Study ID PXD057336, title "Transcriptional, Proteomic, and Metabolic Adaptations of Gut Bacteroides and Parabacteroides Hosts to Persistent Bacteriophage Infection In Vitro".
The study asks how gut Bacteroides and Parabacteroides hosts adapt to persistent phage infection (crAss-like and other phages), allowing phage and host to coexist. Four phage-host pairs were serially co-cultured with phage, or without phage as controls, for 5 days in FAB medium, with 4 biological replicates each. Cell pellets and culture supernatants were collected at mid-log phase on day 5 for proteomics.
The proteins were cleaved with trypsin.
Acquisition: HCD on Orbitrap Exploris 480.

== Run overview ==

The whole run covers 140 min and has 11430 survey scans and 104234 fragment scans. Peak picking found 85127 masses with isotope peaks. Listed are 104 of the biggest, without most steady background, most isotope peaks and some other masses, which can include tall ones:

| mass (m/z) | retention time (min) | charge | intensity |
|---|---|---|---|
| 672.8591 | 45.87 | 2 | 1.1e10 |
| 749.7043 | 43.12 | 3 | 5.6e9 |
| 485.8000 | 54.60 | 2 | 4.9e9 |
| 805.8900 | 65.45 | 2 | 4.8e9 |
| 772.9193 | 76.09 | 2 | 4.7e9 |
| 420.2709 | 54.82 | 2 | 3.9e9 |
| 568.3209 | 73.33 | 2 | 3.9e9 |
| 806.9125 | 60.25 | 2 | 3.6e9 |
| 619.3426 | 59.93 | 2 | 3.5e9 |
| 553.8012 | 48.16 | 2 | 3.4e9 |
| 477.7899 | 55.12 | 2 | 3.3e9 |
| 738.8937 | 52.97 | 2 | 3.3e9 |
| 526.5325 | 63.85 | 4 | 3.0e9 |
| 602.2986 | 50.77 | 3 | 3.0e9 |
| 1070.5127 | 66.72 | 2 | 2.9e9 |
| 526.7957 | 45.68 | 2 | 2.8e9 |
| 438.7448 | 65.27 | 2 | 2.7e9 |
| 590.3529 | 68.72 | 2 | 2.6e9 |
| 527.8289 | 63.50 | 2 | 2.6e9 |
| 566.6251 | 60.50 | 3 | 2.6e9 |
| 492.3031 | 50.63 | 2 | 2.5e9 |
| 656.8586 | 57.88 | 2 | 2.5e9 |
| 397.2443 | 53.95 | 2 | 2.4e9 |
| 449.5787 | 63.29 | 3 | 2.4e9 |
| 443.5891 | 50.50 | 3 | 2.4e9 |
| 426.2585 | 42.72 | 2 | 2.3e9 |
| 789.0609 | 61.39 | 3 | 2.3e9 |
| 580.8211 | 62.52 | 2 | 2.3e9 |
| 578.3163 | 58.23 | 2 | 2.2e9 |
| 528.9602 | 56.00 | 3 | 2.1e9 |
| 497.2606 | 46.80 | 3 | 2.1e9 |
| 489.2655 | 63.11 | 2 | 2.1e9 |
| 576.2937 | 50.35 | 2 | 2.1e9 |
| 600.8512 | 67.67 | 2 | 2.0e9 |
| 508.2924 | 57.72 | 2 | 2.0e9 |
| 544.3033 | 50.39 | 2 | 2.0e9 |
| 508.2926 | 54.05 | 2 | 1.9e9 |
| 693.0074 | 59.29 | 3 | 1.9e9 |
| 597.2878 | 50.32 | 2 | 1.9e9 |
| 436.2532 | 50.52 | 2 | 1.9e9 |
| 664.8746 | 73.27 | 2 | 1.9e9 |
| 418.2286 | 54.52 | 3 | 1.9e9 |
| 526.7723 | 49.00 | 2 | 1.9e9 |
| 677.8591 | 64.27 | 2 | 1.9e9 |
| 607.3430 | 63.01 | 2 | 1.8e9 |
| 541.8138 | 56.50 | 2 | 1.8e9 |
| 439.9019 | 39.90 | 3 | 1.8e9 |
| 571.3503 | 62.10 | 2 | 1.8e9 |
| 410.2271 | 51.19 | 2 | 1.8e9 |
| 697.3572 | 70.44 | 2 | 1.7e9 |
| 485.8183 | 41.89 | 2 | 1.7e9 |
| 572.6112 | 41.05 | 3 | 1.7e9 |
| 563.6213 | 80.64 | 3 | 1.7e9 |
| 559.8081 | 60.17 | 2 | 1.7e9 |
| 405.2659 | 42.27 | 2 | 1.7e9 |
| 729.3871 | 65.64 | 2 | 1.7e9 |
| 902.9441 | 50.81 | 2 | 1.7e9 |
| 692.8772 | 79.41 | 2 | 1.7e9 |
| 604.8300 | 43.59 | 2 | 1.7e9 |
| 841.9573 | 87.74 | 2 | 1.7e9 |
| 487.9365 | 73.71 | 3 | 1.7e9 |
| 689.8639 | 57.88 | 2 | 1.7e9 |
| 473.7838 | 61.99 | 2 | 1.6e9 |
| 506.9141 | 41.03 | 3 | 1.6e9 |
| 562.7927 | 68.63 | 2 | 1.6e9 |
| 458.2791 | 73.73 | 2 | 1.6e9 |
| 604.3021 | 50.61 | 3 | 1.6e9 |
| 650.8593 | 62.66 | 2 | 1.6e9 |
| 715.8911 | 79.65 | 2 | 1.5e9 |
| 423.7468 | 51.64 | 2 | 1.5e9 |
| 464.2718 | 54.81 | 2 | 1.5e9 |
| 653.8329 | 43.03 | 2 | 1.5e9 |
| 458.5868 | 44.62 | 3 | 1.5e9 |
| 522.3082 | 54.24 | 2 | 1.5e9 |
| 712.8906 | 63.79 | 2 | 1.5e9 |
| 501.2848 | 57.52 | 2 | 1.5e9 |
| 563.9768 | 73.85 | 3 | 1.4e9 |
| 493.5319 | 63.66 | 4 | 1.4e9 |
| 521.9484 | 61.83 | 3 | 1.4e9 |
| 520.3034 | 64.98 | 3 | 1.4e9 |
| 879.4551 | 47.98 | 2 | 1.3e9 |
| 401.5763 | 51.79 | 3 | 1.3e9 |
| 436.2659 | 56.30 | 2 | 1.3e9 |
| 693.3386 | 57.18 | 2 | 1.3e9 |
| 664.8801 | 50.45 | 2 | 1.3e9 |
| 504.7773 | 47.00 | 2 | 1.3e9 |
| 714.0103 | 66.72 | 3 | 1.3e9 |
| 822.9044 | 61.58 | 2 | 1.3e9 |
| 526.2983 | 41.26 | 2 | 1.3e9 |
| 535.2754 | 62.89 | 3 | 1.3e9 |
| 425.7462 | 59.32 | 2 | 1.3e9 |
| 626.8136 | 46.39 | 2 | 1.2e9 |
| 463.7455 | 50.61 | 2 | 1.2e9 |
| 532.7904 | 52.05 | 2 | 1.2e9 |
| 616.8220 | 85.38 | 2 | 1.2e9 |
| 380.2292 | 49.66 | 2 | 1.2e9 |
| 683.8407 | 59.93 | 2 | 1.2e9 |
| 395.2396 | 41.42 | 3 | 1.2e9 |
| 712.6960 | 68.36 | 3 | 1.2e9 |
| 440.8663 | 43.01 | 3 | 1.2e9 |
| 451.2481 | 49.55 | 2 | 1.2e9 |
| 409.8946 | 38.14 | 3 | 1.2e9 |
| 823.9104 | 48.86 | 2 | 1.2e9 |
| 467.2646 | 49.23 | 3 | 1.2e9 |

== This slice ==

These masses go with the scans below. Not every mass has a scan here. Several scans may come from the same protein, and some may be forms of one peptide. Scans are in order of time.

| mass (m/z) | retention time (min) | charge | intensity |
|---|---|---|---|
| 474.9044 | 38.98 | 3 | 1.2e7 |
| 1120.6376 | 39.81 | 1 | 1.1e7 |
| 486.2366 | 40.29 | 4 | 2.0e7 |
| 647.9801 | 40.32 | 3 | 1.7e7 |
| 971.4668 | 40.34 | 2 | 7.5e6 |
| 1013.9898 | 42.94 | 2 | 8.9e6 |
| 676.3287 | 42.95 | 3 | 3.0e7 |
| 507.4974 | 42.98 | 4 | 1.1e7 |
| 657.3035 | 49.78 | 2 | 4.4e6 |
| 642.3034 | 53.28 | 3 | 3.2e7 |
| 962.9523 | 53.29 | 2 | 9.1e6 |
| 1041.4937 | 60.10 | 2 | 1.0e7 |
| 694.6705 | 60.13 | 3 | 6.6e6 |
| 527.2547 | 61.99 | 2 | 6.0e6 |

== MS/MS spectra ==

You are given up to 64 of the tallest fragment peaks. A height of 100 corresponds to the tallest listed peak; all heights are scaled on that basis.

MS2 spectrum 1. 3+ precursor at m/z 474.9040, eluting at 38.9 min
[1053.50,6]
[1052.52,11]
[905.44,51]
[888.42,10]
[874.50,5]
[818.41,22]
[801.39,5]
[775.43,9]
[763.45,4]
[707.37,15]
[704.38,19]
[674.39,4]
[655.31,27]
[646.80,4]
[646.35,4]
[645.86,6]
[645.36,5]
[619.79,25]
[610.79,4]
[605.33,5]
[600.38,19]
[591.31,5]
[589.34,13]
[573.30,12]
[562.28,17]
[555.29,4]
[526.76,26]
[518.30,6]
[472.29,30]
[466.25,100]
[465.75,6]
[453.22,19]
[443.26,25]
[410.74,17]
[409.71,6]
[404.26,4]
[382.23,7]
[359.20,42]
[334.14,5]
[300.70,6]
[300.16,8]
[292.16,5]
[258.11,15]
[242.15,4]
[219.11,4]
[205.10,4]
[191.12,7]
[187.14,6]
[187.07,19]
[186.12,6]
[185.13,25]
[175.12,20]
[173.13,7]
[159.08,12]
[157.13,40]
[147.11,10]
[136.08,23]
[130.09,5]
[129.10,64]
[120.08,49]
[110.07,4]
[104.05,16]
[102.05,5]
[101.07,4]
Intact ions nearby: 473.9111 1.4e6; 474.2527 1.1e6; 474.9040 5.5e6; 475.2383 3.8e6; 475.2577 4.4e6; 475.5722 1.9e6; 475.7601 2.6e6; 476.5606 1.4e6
Annotated peaks: none made
Peptide: none found

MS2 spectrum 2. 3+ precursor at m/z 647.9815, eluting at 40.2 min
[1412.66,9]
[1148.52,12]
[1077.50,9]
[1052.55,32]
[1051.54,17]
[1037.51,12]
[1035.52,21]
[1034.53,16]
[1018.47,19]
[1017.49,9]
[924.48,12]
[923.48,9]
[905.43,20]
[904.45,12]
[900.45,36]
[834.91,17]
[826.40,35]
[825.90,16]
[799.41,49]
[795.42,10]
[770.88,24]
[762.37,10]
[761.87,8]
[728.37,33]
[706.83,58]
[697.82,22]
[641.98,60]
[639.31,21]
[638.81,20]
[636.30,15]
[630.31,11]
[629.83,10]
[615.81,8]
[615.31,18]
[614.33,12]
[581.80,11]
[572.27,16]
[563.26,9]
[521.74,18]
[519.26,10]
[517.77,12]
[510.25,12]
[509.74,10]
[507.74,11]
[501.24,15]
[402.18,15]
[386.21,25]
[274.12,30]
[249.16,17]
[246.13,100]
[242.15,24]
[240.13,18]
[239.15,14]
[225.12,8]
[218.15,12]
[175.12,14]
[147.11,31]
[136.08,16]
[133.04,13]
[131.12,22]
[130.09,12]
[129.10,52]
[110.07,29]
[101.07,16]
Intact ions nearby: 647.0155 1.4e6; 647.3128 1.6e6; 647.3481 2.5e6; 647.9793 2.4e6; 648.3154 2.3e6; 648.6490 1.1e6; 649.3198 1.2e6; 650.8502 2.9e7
Annotated peaks: 175.12 y1 +R, 386.21 y3 +NP, 501.24 y4 +D, 728.37 y6 +NL, 799.41 y7 +A, 900.45 y8 +T, 1037.51 y9 +H, 519.26 y9 2+, 1412.66 y12 +PYD, 706.83 y12 2+, 770.88 y13 2+ +K, 834.91 y14 2+ +Q, 274.12 b2 +C(cam)I, 402.18 b3 +Q, 521.74 b8 2+, 572.27 b9 2+ +T, 697.82 y12-H2O 2+, 761.87 y13-H2O 2+, 762.37 y13-NH3 2+, 825.90 y14-H2O 2+, 826.40 y14-NH3 2+, 563.26 b9-H2O 2+, 133.04 a1, 246.13 a2, 641.98 precursor-H2O 3+, 242.15 internal IQ, 101.07 imm Q, 110.07 imm H, 136.08 imm Y
Peptide: C(cam)IQKPYDHTANLDNPR - firm
From: S41 family peptidase (DWX27_11865, A0A3E4L2W5, Bacteroides intestinalis)

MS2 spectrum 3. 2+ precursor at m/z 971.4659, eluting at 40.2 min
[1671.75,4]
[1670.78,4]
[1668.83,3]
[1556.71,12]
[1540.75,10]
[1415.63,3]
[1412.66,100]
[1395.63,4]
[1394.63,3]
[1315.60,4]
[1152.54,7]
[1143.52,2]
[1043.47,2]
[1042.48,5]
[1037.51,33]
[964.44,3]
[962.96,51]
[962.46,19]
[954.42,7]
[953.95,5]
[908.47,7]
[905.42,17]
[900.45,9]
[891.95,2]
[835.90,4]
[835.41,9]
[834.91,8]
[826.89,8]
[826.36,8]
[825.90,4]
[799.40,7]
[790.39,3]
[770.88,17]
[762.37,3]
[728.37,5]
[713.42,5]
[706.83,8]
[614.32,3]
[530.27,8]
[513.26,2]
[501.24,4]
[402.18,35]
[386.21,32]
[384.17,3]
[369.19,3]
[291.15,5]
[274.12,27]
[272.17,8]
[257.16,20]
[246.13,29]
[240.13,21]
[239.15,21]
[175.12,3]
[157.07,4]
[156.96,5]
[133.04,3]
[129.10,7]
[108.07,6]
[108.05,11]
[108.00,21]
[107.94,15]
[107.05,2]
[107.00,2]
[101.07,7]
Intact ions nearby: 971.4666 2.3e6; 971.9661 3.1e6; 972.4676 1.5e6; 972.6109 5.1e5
The same neutral mass as scan 2, in a different charge state and at about the same time. Recurring here: scan 2's y6, y7, y8, y9, y12, y12 2+, y13 2+ and y14 2+.
Annotated peaks: 175.12 y1 +R, 272.17 y2 +P, 386.21 y3 +N, 501.24 y4 +D, 614.32 y5 +L, 728.37 y6 +N, 799.40 y7 +A, 900.45 y8 +T, 1037.51 y9 +H, 1152.54 y10 +D, 1315.60 y11 +Y, 1412.66 y12 +P, 706.83 y12 2+, 1540.75 y13 +K, 770.88 y13 2+, 834.91 y14 2+ +Q, 274.12 b2 +C(cam)I, 402.18 b3 +Q, 530.27 b4 +K, 790.39 b6 +PY, 905.42 b7 +D, 1042.48 b8 +H, 1143.52 b9 +T, 1556.71 b13, 369.19 y3-NH3, 1395.63 y12-NH3, 825.90 y14-H2O 2+, 384.17 b3-H2O, 133.04 a1, 246.13 a2, 962.46 precursor-H2O 2+, 962.96 precursor-NH3 2+, 257.16 internal QK, 101.07 imm Q, 835.41 y14 2+ iso1
Peptide: C(cam)IQKPYDHTANLDNPR - firm
From: S41 family peptidase (DWX27_11865, A0A3E4L2W5, Bacteroides intestinalis)

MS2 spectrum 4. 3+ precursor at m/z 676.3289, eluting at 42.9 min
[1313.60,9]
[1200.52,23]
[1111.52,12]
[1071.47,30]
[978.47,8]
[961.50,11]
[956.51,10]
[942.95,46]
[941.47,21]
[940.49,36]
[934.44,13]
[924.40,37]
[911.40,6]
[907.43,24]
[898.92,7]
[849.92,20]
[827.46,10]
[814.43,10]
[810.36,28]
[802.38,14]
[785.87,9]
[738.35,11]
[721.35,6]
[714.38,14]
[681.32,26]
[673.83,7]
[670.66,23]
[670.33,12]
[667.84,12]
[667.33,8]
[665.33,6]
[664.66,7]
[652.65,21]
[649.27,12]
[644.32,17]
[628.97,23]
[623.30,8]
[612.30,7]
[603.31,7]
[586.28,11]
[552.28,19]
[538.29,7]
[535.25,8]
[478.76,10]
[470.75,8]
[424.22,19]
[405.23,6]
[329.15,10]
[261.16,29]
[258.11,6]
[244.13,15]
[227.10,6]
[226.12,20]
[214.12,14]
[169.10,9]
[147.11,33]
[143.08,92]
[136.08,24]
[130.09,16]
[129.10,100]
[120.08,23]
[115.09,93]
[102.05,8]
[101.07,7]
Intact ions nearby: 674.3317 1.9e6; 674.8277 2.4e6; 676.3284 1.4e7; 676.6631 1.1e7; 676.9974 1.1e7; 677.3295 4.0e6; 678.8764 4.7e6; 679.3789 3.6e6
Annotated peaks: 147.11 y1 +K, 261.16 y2 +N, 424.22 y3 +Y, 552.28 y4 +Q, 681.32 y5 +E, 810.36 y6 +E, 924.40 y7 +N, 1071.47 y8 +F, 1200.52 y9 +E, 1313.60 y10 +I, 721.35 y11 2+ +K, 785.87 y12 2+ +E, 849.92 y13 2+ +K, 907.43 y14 2+ +D, 942.95 y15 2+ +A, 628.97 y15 3+, 978.47 y16 2+ +A, 652.65 y16 3+, 143.08 b2 +AA, 214.12 b3 +A, 329.15 b4 +D, 586.28 b6 +KE, 714.38 b7 +K, 827.46 b8 +I, 956.51 b9 +E, 478.76 b9 2+, 673.83 b12 2+ +FNE, 738.35 b13 2+ +E, 802.38 b14 2+ +Q, 129.10 y1-H2O, 130.09 y1-NH3, 244.13 y2-NH3, 535.25 y4-NH3, 898.92 y14-NH3 2+, 934.44 y15-NH3 2+, 405.23 b8-H2O 2+, 115.09 a2, 670.33 precursor-H2O 3+, 670.66 precursor-NH3 3+, 258.11 internal EQ, 101.07 imm Q, 102.05 imm E, 120.08 imm F, 136.08 imm Y
Peptide: AAADKEKIEFNEEQYNK - firm
From: S41 family peptidase (DWX27_11865, A0A3E4L2W5, Bacteroides intestinalis)

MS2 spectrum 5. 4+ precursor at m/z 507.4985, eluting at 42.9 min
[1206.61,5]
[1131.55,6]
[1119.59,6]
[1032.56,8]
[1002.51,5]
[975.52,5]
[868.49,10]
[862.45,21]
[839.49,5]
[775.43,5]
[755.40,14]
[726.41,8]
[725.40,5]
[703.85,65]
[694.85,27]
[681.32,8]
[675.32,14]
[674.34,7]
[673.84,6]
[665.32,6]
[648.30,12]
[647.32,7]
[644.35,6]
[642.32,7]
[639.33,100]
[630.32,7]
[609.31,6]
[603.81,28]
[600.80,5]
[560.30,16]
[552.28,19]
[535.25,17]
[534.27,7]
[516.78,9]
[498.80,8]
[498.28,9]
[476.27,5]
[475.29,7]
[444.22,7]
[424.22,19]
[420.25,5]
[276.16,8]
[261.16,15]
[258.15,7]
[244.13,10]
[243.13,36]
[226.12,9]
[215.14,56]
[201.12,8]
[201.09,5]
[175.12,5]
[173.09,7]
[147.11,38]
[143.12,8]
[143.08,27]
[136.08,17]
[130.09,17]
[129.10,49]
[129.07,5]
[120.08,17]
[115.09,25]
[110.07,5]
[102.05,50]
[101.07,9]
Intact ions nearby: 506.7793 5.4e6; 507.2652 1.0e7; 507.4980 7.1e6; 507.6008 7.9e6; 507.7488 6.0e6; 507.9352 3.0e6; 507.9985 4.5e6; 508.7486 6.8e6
The same neutral mass as scan 4, in a different charge state and at about the same time. Shared peaks include that scan's b2, b12 2+, y1, y2, y3, y4 and y5.
Annotated peaks: 147.11 y1 +K, 261.16 y2 +N, 424.22 y3 +Y, 552.28 y4 +Q, 681.32 y5 +E, 143.08 b2 +AA, 609.31 b11 2+, 673.84 b12 2+ +E, 535.25 b14 3+ +EQ, 129.10 y1-H2O, 130.09 y1-NH3, 244.13 y2-NH3, 534.27 y4-H2O, 648.30 y10-H2O 2+, 600.80 b11-NH3 2+, 665.32 b12-NH3 2+, 115.09 a2, 101.07 imm Q, 102.05 imm E, 120.08 imm F, 136.08 imm Y, 674.34 b12 2+ iso1
Peptide: AAADKEKIEFNEEQYNK - good
From: S41 family peptidase (DWX27_11865, A0A3E4L2W5, Bacteroides intestinalis)
Likely also present: IEASSGLSKEEIEK [z=3] - 243.13 b2, 276.16 y2, 862.45 y7, 1002.51 b10, 1032.56 y9, 1119.59 y10, 1131.55 b11

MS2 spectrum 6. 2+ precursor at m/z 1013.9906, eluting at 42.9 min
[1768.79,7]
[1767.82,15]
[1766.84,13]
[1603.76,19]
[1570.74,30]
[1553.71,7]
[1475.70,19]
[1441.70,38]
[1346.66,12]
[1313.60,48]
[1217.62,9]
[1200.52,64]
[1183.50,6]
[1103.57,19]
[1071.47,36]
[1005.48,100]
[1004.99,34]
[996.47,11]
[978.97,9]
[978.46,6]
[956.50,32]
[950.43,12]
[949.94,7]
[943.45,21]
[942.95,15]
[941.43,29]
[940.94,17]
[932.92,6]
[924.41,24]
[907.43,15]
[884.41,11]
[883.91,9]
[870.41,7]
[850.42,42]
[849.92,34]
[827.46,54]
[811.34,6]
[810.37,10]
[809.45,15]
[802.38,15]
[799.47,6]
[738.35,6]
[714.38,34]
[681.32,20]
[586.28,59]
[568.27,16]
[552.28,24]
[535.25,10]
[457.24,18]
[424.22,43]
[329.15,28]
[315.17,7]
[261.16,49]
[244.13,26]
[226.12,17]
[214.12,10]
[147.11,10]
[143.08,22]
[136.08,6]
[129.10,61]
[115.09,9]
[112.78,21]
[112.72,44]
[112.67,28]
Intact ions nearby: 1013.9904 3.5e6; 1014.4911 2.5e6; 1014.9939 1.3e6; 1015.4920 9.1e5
The same neutral mass as scan 5, at another charge and at about the same time. Shared peaks include that scan's b2, y1, y2, y3, y4 and y5.
Annotated peaks: 147.11 y1 +K, 261.16 y2 +N, 424.22 y3 +Y, 552.28 y4 +Q, 681.32 y5 +E, 924.41 y7 +NE, 1071.47 y8 +F, 1200.52 y9 +E, 1313.60 y10 +I, 1441.70 y11 +K, 1570.74 y12 +E, 849.92 y13 2+ +K, 907.43 y14 2+ +D, 942.95 y15 2+ +A, 978.46 y16 2+ +A, 143.08 b2 +AA, 214.12 b3 +A, 329.15 b4 +D, 457.24 b5 +K, 586.28 b6 +E, 714.38 b7 +K, 827.46 b8 +I, 956.50 b9 +E, 1103.57 b10 +F, 1217.62 b11 +N, 1346.66 b12 +E, 1475.70 b13 +E, 738.35 b13 2+, 1603.76 b14 +Q, 802.38 b14 2+, 883.91 b15 2+ +Y, 940.94 b16 2+ +N, 129.10 y1-H2O, 244.13 y2-NH3, 535.25 y4-NH3, 1553.71 y12-NH3, 568.27 b6-H2O, 809.45 b8-H2O, 115.09 a2, 799.47 a8, 1004.99 precursor-H2O 2+, 1005.48 precursor-NH3 2+, 315.17 internal ADK, 136.08 imm Y, 850.42 y13 2+ iso1, 884.41 b15 2+ iso1, 941.43 b16 2+ iso1, 943.45 y15 2+ iso1, 978.97 y16 2+ iso1
Peptide: AAADKEKIEFNEEQYNK - firm
From: S41 family peptidase (DWX27_11865, A0A3E4L2W5, Bacteroides intestinalis)

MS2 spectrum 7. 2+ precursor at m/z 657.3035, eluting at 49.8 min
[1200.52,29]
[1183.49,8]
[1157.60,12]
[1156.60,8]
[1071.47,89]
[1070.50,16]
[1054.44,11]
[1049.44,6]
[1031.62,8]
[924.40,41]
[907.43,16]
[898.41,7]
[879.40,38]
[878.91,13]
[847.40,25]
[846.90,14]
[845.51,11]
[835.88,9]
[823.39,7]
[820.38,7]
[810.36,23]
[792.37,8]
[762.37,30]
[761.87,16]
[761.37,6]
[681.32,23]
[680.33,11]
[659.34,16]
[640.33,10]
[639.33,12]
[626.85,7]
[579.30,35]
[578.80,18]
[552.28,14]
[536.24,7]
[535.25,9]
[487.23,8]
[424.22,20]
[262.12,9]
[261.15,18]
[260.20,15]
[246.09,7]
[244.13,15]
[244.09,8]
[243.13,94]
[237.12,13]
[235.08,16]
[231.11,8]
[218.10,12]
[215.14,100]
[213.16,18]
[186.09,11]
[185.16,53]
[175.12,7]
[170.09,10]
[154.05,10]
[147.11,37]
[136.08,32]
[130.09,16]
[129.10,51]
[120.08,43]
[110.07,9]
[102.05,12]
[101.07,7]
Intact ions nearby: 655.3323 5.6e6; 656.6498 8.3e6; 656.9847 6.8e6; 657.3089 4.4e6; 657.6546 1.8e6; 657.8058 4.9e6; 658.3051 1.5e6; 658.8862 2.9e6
Compared with scan 4, the neutral mass is about 713.37 Da lighter. The peaks in common include that scan's y2, y3, y4, y5, y6, y7, y8 and y9. Moved by the same mass: scan 4's b9 to 243.13 (b2 here).
Annotated peaks: 147.11 y1 +K, 261.15 y2 +N, 424.22 y3 +Y, 552.28 y4 +Q, 681.32 y5 +E, 810.36 y6 +E, 924.40 y7 +N, 1071.47 y8 +F, 536.24 y8 2+, 1200.52 y9 +E, 243.13 b2 +IE, 129.10 y1-H2O, 130.09 y1-NH3, 244.13 y2-NH3, 535.25 y4-NH3, 1054.44 y8-NH3, 1183.49 y9-NH3, 215.14 a2, 244.09 internal NE, 262.12 internal FN, 101.07 imm Q, 102.05 imm E, 120.08 imm F, 136.08 imm Y
Peptide: IEFNEEQYNK - firm
From: S41 family peptidase (DWX27_11865, A0A3E4L2W5, Bacteroides intestinalis)

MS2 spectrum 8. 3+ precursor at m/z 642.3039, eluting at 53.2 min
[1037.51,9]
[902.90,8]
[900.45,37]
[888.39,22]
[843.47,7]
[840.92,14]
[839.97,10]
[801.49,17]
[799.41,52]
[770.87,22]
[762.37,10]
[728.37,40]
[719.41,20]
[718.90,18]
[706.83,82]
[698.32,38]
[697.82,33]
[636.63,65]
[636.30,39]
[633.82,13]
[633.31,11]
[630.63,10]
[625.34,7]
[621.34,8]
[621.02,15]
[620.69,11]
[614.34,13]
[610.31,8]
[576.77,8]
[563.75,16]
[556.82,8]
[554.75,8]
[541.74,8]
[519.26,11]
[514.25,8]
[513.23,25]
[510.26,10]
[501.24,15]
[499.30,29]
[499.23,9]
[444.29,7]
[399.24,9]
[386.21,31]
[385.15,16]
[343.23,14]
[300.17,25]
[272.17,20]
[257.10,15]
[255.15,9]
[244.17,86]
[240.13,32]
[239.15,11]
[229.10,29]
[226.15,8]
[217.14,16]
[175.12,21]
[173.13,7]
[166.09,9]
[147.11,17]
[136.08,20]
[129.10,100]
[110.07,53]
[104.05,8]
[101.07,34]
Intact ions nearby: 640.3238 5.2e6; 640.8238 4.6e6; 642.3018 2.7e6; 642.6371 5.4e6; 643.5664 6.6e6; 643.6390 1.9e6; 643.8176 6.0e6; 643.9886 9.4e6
Compared with scan 3, this peptide measures about 17.03 Da lighter. Shared peaks include scan 3's y3, y4, y6, y7, y8, y9, y12 2+ and y13 2+. Shifted by that mass: scan 3's b3 to 385.15, b7 to 888.39.
Annotated peaks: 175.12 y1 +R, 272.17 y2 +P, 386.21 y3 +N, 501.24 y4 +D, 728.37 y6 +NL, 799.41 y7 +A, 900.45 y8 +T, 1037.51 y9 +H, 519.26 y9 2+, 576.77 y10 2+ +D, 706.83 y12 2+ +PY, 770.87 y13 2+ +K, 385.15 b3 +C(cam)IQ(-nh3), 888.39 b7, 513.23 b8 2+ +H, 563.75 b9 2+ +T, 255.15 y2-NH3, 510.26 y9-H2O 2+, 697.82 y12-H2O 2+, 698.32 y12-NH3 2+, 762.37 y13-NH3 2+, 554.75 b9-H2O 2+, 636.30 precursor-H2O 3+, 636.63 precursor-NH3 3+, 226.15 internal KP, 240.13 internal Q(-nh3)K, 110.07 imm H, 136.08 imm Y
Peptide: C(cam)IQ(-nh3)KPYDHTANLDNPR - tentative
From: S41 family peptidase (DWX27_11865, A0A3E4L2W5, Bacteroides intestinalis), if the peptide is right

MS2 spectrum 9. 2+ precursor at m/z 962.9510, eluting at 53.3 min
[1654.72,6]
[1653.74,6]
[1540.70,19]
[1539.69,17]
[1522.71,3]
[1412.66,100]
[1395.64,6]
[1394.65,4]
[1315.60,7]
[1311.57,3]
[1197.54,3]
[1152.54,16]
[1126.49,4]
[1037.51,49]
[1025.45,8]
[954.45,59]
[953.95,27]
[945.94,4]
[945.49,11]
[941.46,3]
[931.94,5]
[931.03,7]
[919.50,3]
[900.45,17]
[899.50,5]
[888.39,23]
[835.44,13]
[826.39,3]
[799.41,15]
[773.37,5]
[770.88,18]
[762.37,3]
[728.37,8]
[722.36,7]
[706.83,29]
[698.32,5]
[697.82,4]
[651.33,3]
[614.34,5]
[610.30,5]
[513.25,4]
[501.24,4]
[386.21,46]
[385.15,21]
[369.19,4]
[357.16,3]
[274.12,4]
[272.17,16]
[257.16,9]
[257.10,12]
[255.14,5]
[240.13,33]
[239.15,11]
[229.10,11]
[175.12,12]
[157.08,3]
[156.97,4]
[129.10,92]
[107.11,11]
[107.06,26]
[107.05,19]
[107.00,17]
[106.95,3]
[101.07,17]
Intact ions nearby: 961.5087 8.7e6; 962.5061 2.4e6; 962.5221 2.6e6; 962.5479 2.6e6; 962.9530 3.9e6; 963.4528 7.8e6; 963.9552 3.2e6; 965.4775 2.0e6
Relative to scan 3, this peptide measures about 17.03 Da lighter. The peaks in common include scan 3's y7, y8, y9, y10, y11, y12, y12 2+ and y13 2+. Shifted by that mass: that scan's b2 to 257.10, b3 to 385.15, b6 to 773.37, b7 to 888.39, b8 to 1025.45.
Annotated peaks: 175.12 y1 +R, 272.17 y2 +P, 386.21 y3 +N, 501.24 y4 +D, 728.37 y6 +NL, 799.41 y7 +A, 900.45 y8 +T, 1037.51 y9 +H, 1152.54 y10 +D, 1315.60 y11 +Y, 1412.66 y12 +P, 706.83 y12 2+, 770.88 y13 2+ +K, 257.10 b2 +C(pyrocam)I, 385.15 b3 +Q, 610.30 b5 +KP, 773.37 b6 +Y, 888.39 b7 +D, 1025.45 b8 +H, 1126.49 b9 +T, 1197.54 b10 +A, 1311.57 b11 +N, 1539.69 b13 +LD, 1653.74 b14 +N, 255.14 y2-NH3, 369.19 y3-NH3, 1394.65 y12-H2O, 1395.64 y12-NH3, 697.82 y12-H2O 2+, 698.32 y12-NH3 2+, 762.37 y13-NH3 2+, 826.39 y14-NH3 2+, 229.10 a2, 357.16 a3, 953.95 precursor-H2O 2+, 954.45 precursor-NH3 2+, 257.16 internal QK, 101.07 imm Q, 1540.70 b13 iso1
Peptide: C(pyrocam)IQKPYDHTANLDNPR - fair
From: S41 family peptidase (DWX27_11865, A0A3E4L2W5, Bacteroides intestinalis), if the peptide is right

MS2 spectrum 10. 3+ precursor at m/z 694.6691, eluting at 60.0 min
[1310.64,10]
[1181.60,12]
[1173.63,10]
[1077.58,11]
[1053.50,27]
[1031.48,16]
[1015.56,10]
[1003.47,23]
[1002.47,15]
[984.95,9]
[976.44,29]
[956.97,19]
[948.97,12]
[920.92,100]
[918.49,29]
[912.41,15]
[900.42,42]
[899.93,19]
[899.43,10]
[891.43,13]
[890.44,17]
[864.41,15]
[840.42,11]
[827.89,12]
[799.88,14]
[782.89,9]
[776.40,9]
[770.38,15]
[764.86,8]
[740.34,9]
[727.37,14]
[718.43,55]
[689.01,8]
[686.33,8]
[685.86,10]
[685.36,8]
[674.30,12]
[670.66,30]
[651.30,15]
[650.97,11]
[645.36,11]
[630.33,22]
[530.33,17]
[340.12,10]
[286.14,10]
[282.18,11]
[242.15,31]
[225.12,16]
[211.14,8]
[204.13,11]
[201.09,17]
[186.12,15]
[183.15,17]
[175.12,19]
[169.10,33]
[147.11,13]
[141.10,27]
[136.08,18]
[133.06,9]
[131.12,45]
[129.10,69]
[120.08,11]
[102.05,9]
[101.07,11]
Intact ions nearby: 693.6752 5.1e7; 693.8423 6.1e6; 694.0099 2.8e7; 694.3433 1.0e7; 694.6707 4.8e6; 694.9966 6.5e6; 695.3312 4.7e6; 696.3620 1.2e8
Annotated peaks: 175.12 y1 +R, 530.33 y4 +LIE, 776.40 y6 +MD, 890.44 y7 +N, 1053.50 y8 +Y, 1181.60 y9 +K, 1310.64 y10 +E, 770.38 y12 2+ +TQ, 827.89 y13 2+ +D, 920.92 y15 2+ +GE, 984.95 y16 2+ +Q, 242.15 b2 +LQ, 912.41 y15-NH3 2+, 976.44 y16-NH3 2+, 225.12 b2-NH3, 101.07 imm Q, 102.05 imm E, 136.08 imm Y
Peptide: LQGEDTQEKYNMDLIER - good
From: S41 family peptidase (DWX27_11865, A0A3E4L2W5, Bacteroides intestinalis)

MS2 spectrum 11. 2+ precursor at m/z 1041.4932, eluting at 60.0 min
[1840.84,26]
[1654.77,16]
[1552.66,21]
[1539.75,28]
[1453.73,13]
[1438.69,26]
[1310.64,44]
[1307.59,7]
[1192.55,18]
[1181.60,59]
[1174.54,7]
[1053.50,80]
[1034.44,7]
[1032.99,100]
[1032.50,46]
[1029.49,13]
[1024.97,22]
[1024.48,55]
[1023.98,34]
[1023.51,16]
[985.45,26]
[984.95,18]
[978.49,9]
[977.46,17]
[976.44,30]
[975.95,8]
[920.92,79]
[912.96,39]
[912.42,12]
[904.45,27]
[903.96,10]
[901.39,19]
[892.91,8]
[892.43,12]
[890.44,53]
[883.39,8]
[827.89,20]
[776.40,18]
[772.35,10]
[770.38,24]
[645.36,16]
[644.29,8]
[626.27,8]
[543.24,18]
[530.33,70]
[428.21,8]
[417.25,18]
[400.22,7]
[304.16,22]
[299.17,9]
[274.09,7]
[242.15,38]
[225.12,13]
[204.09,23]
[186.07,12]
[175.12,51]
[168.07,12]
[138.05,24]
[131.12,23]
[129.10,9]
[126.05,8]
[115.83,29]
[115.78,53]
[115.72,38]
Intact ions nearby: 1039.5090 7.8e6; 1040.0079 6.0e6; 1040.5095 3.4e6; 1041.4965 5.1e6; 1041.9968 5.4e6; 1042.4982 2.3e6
Same neutral mass as scan 10, at another charge and at about the same time. Shared peaks include scan 10's y7, y8, y9, y10, y12 2+, y13 2+, y15 2+ and y16 2+.
Annotated peaks: 175.12 y1 +R, 304.16 y2 +E, 417.25 y3 +I, 530.33 y4 +L, 645.36 y5 +D, 776.40 y6 +M, 890.44 y7 +N, 1053.50 y8 +Y, 1181.60 y9 +K, 1310.64 y10 +E, 1438.69 y11 +Q, 1539.75 y12 +T, 770.38 y12 2+, 1654.77 y13 +D, 827.89 y13 2+, 1840.84 y15 +GE, 920.92 y15 2+, 984.95 y16 2+ +Q, 242.15 b2 +LQ, 299.17 b3 +G, 428.21 b4 +E, 543.24 b5 +D, 644.29 b6 +T, 772.35 b7 +Q, 901.39 b8 +E, 1029.49 b9 +K, 1192.55 b10 +Y, 1552.66 b13 +NMD, 400.22 y3-NH3, 912.42 y15-NH3 2+, 975.95 y16-H2O 2+, 976.44 y16-NH3 2+, 225.12 b2-NH3, 626.27 b6-H2O, 1174.54 b10-H2O, 1032.99 precursor-NH3 2+, 985.45 y16 2+ iso1
Peptide: LQGEDTQEKYNMDLIER - firm
From: S41 family peptidase (DWX27_11865, A0A3E4L2W5, Bacteroides intestinalis)

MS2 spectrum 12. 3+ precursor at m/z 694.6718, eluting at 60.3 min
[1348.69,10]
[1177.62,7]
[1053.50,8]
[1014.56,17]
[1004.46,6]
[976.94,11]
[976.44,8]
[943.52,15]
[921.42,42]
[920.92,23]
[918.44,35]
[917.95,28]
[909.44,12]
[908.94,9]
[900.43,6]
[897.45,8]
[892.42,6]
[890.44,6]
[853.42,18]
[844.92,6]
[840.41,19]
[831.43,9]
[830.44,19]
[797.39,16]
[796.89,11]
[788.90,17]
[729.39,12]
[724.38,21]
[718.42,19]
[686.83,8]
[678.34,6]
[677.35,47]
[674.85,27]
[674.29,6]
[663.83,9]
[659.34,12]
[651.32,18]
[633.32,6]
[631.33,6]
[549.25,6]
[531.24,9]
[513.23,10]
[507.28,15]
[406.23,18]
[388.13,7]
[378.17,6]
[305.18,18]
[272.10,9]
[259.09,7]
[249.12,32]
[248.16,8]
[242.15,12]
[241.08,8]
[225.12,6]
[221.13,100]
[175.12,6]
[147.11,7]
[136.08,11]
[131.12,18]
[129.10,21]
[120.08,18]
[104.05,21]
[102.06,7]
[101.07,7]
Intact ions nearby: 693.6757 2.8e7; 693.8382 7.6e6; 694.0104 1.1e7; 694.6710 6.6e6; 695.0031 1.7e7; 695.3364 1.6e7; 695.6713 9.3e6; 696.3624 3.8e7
Same precursor as scan 10 and at about the same time. Recurring here: that scan's b2, y1, y7, y8 and y15 2+.
Annotated peaks: 175.12 y1 +R, 890.44 y7, 1053.50 y8 +Y, 892.42 y14 2+, 920.92 y15 2+ +G, 242.15 b2 +LQ, 976.44 y16-NH3 2+, 225.12 b2-NH3, 101.07 imm Q, 102.06 imm E, 104.05 imm M, 136.08 imm Y, 921.42 y15 2+ iso1, 976.94 y16-NH3 2+ iso1
Peptide: LQGEDTQEKYNMDLIER - good
From: S41 family peptidase (DWX27_11865, A0A3E4L2W5, Bacteroides intestinalis)
Likely also present: TFEEEVGNYALTGKENGPK [z=3] - 147.11 y1, 249.12 b2, 378.17 b3, 729.39 y7, 830.44 y8, 943.52 y9, 1014.56 y10, 1177.62 y11, 1348.69 y13

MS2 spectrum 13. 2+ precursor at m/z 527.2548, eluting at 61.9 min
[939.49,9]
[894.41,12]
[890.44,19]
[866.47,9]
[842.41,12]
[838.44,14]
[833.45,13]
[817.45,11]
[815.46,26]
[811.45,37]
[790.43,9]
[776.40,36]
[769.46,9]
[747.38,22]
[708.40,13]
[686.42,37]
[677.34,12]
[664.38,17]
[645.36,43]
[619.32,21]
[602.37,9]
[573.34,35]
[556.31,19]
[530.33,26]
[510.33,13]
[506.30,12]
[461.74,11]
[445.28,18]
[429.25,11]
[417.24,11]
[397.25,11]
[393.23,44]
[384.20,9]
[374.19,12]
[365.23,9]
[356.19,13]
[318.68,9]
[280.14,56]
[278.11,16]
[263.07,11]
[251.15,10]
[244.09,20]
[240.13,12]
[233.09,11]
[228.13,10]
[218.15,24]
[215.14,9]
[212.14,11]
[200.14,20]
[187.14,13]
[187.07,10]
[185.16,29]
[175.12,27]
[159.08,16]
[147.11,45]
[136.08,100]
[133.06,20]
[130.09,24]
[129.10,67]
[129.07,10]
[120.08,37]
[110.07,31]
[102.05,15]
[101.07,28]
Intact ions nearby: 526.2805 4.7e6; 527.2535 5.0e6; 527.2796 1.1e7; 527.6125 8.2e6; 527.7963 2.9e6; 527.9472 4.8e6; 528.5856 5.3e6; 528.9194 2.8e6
Compared with scan 11, this peptide measures about 1028.48 Da lighter. Shared peaks include scan 11's y1, y3, y4, y5, y6 and y7.
Annotated peaks: 175.12 y1 +R, 417.24 y3 +IE, 530.33 y4 +L, 645.36 y5 +D, 776.40 y6 +M, 890.44 y7 +N, 278.11 b2 +YN, 102.05 imm E, 136.08 imm Y
Peptide: YNMDLIER - firm
From: S41 family peptidase (DWX27_11865, A0A3E4L2W5, Bacteroides intestinalis)
Likely also present: AAHLPEQM(ox)IQNIAK [z=3] - 147.11 y1, 218.15 y2, 280.14 b3, 393.23 b4, 445.28 y4, 573.34 y5, 619.32 b6, 686.42 y6, 747.38 b7, 833.45 y7, 894.41 b8

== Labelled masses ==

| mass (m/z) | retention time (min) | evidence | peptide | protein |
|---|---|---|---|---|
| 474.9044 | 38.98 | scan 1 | not assigned | - |
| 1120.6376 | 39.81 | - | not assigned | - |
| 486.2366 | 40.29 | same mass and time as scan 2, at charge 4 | C(cam)IQKPYDHTANLDNPR | S41 family peptidase (A0A3E4L2W5) |
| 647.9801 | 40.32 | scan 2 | C(cam)IQKPYDHTANLDNPR | S41 family peptidase (A0A3E4L2W5) |
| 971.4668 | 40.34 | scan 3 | C(cam)IQKPYDHTANLDNPR | S41 family peptidase (A0A3E4L2W5) |
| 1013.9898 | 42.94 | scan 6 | AAADKEKIEFNEEQYNK | S41 family peptidase (A0A3E4L2W5) |
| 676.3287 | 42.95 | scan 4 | AAADKEKIEFNEEQYNK | S41 family peptidase (A0A3E4L2W5) |
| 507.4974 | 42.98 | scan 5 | AAADKEKIEFNEEQYNK | S41 family peptidase (A0A3E4L2W5) |
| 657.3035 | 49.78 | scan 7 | IEFNEEQYNK | S41 family peptidase (A0A3E4L2W5) |
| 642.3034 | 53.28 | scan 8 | C(cam)IQ(-nh3)KPYDHTANLDNPR (uncertain) | S41 family peptidase (A0A3E4L2W5), if the peptide is right |
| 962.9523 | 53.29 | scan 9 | C(pyrocam)IQKPYDHTANLDNPR (uncertain) | S41 family peptidase (A0A3E4L2W5), if the peptide is right |
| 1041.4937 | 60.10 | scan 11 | LQGEDTQEKYNMDLIER | S41 family peptidase (A0A3E4L2W5) |
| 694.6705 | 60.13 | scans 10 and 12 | LQGEDTQEKYNMDLIER | S41 family peptidase (A0A3E4L2W5) |
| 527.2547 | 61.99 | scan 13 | YNMDLIER | S41 family peptidase (A0A3E4L2W5) |

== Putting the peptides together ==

- Scans 2, 3, 4, 5, 6, 7, 10, 11, 12 and 13: 5 peptides of S41 family peptidase (DWX27_11865, A0A3E4L2W5, Bacteroides intestinalis). These scans cover residues 340-372 and 474-490 of its 542 residues. Scans 8 and 9 may belong here too.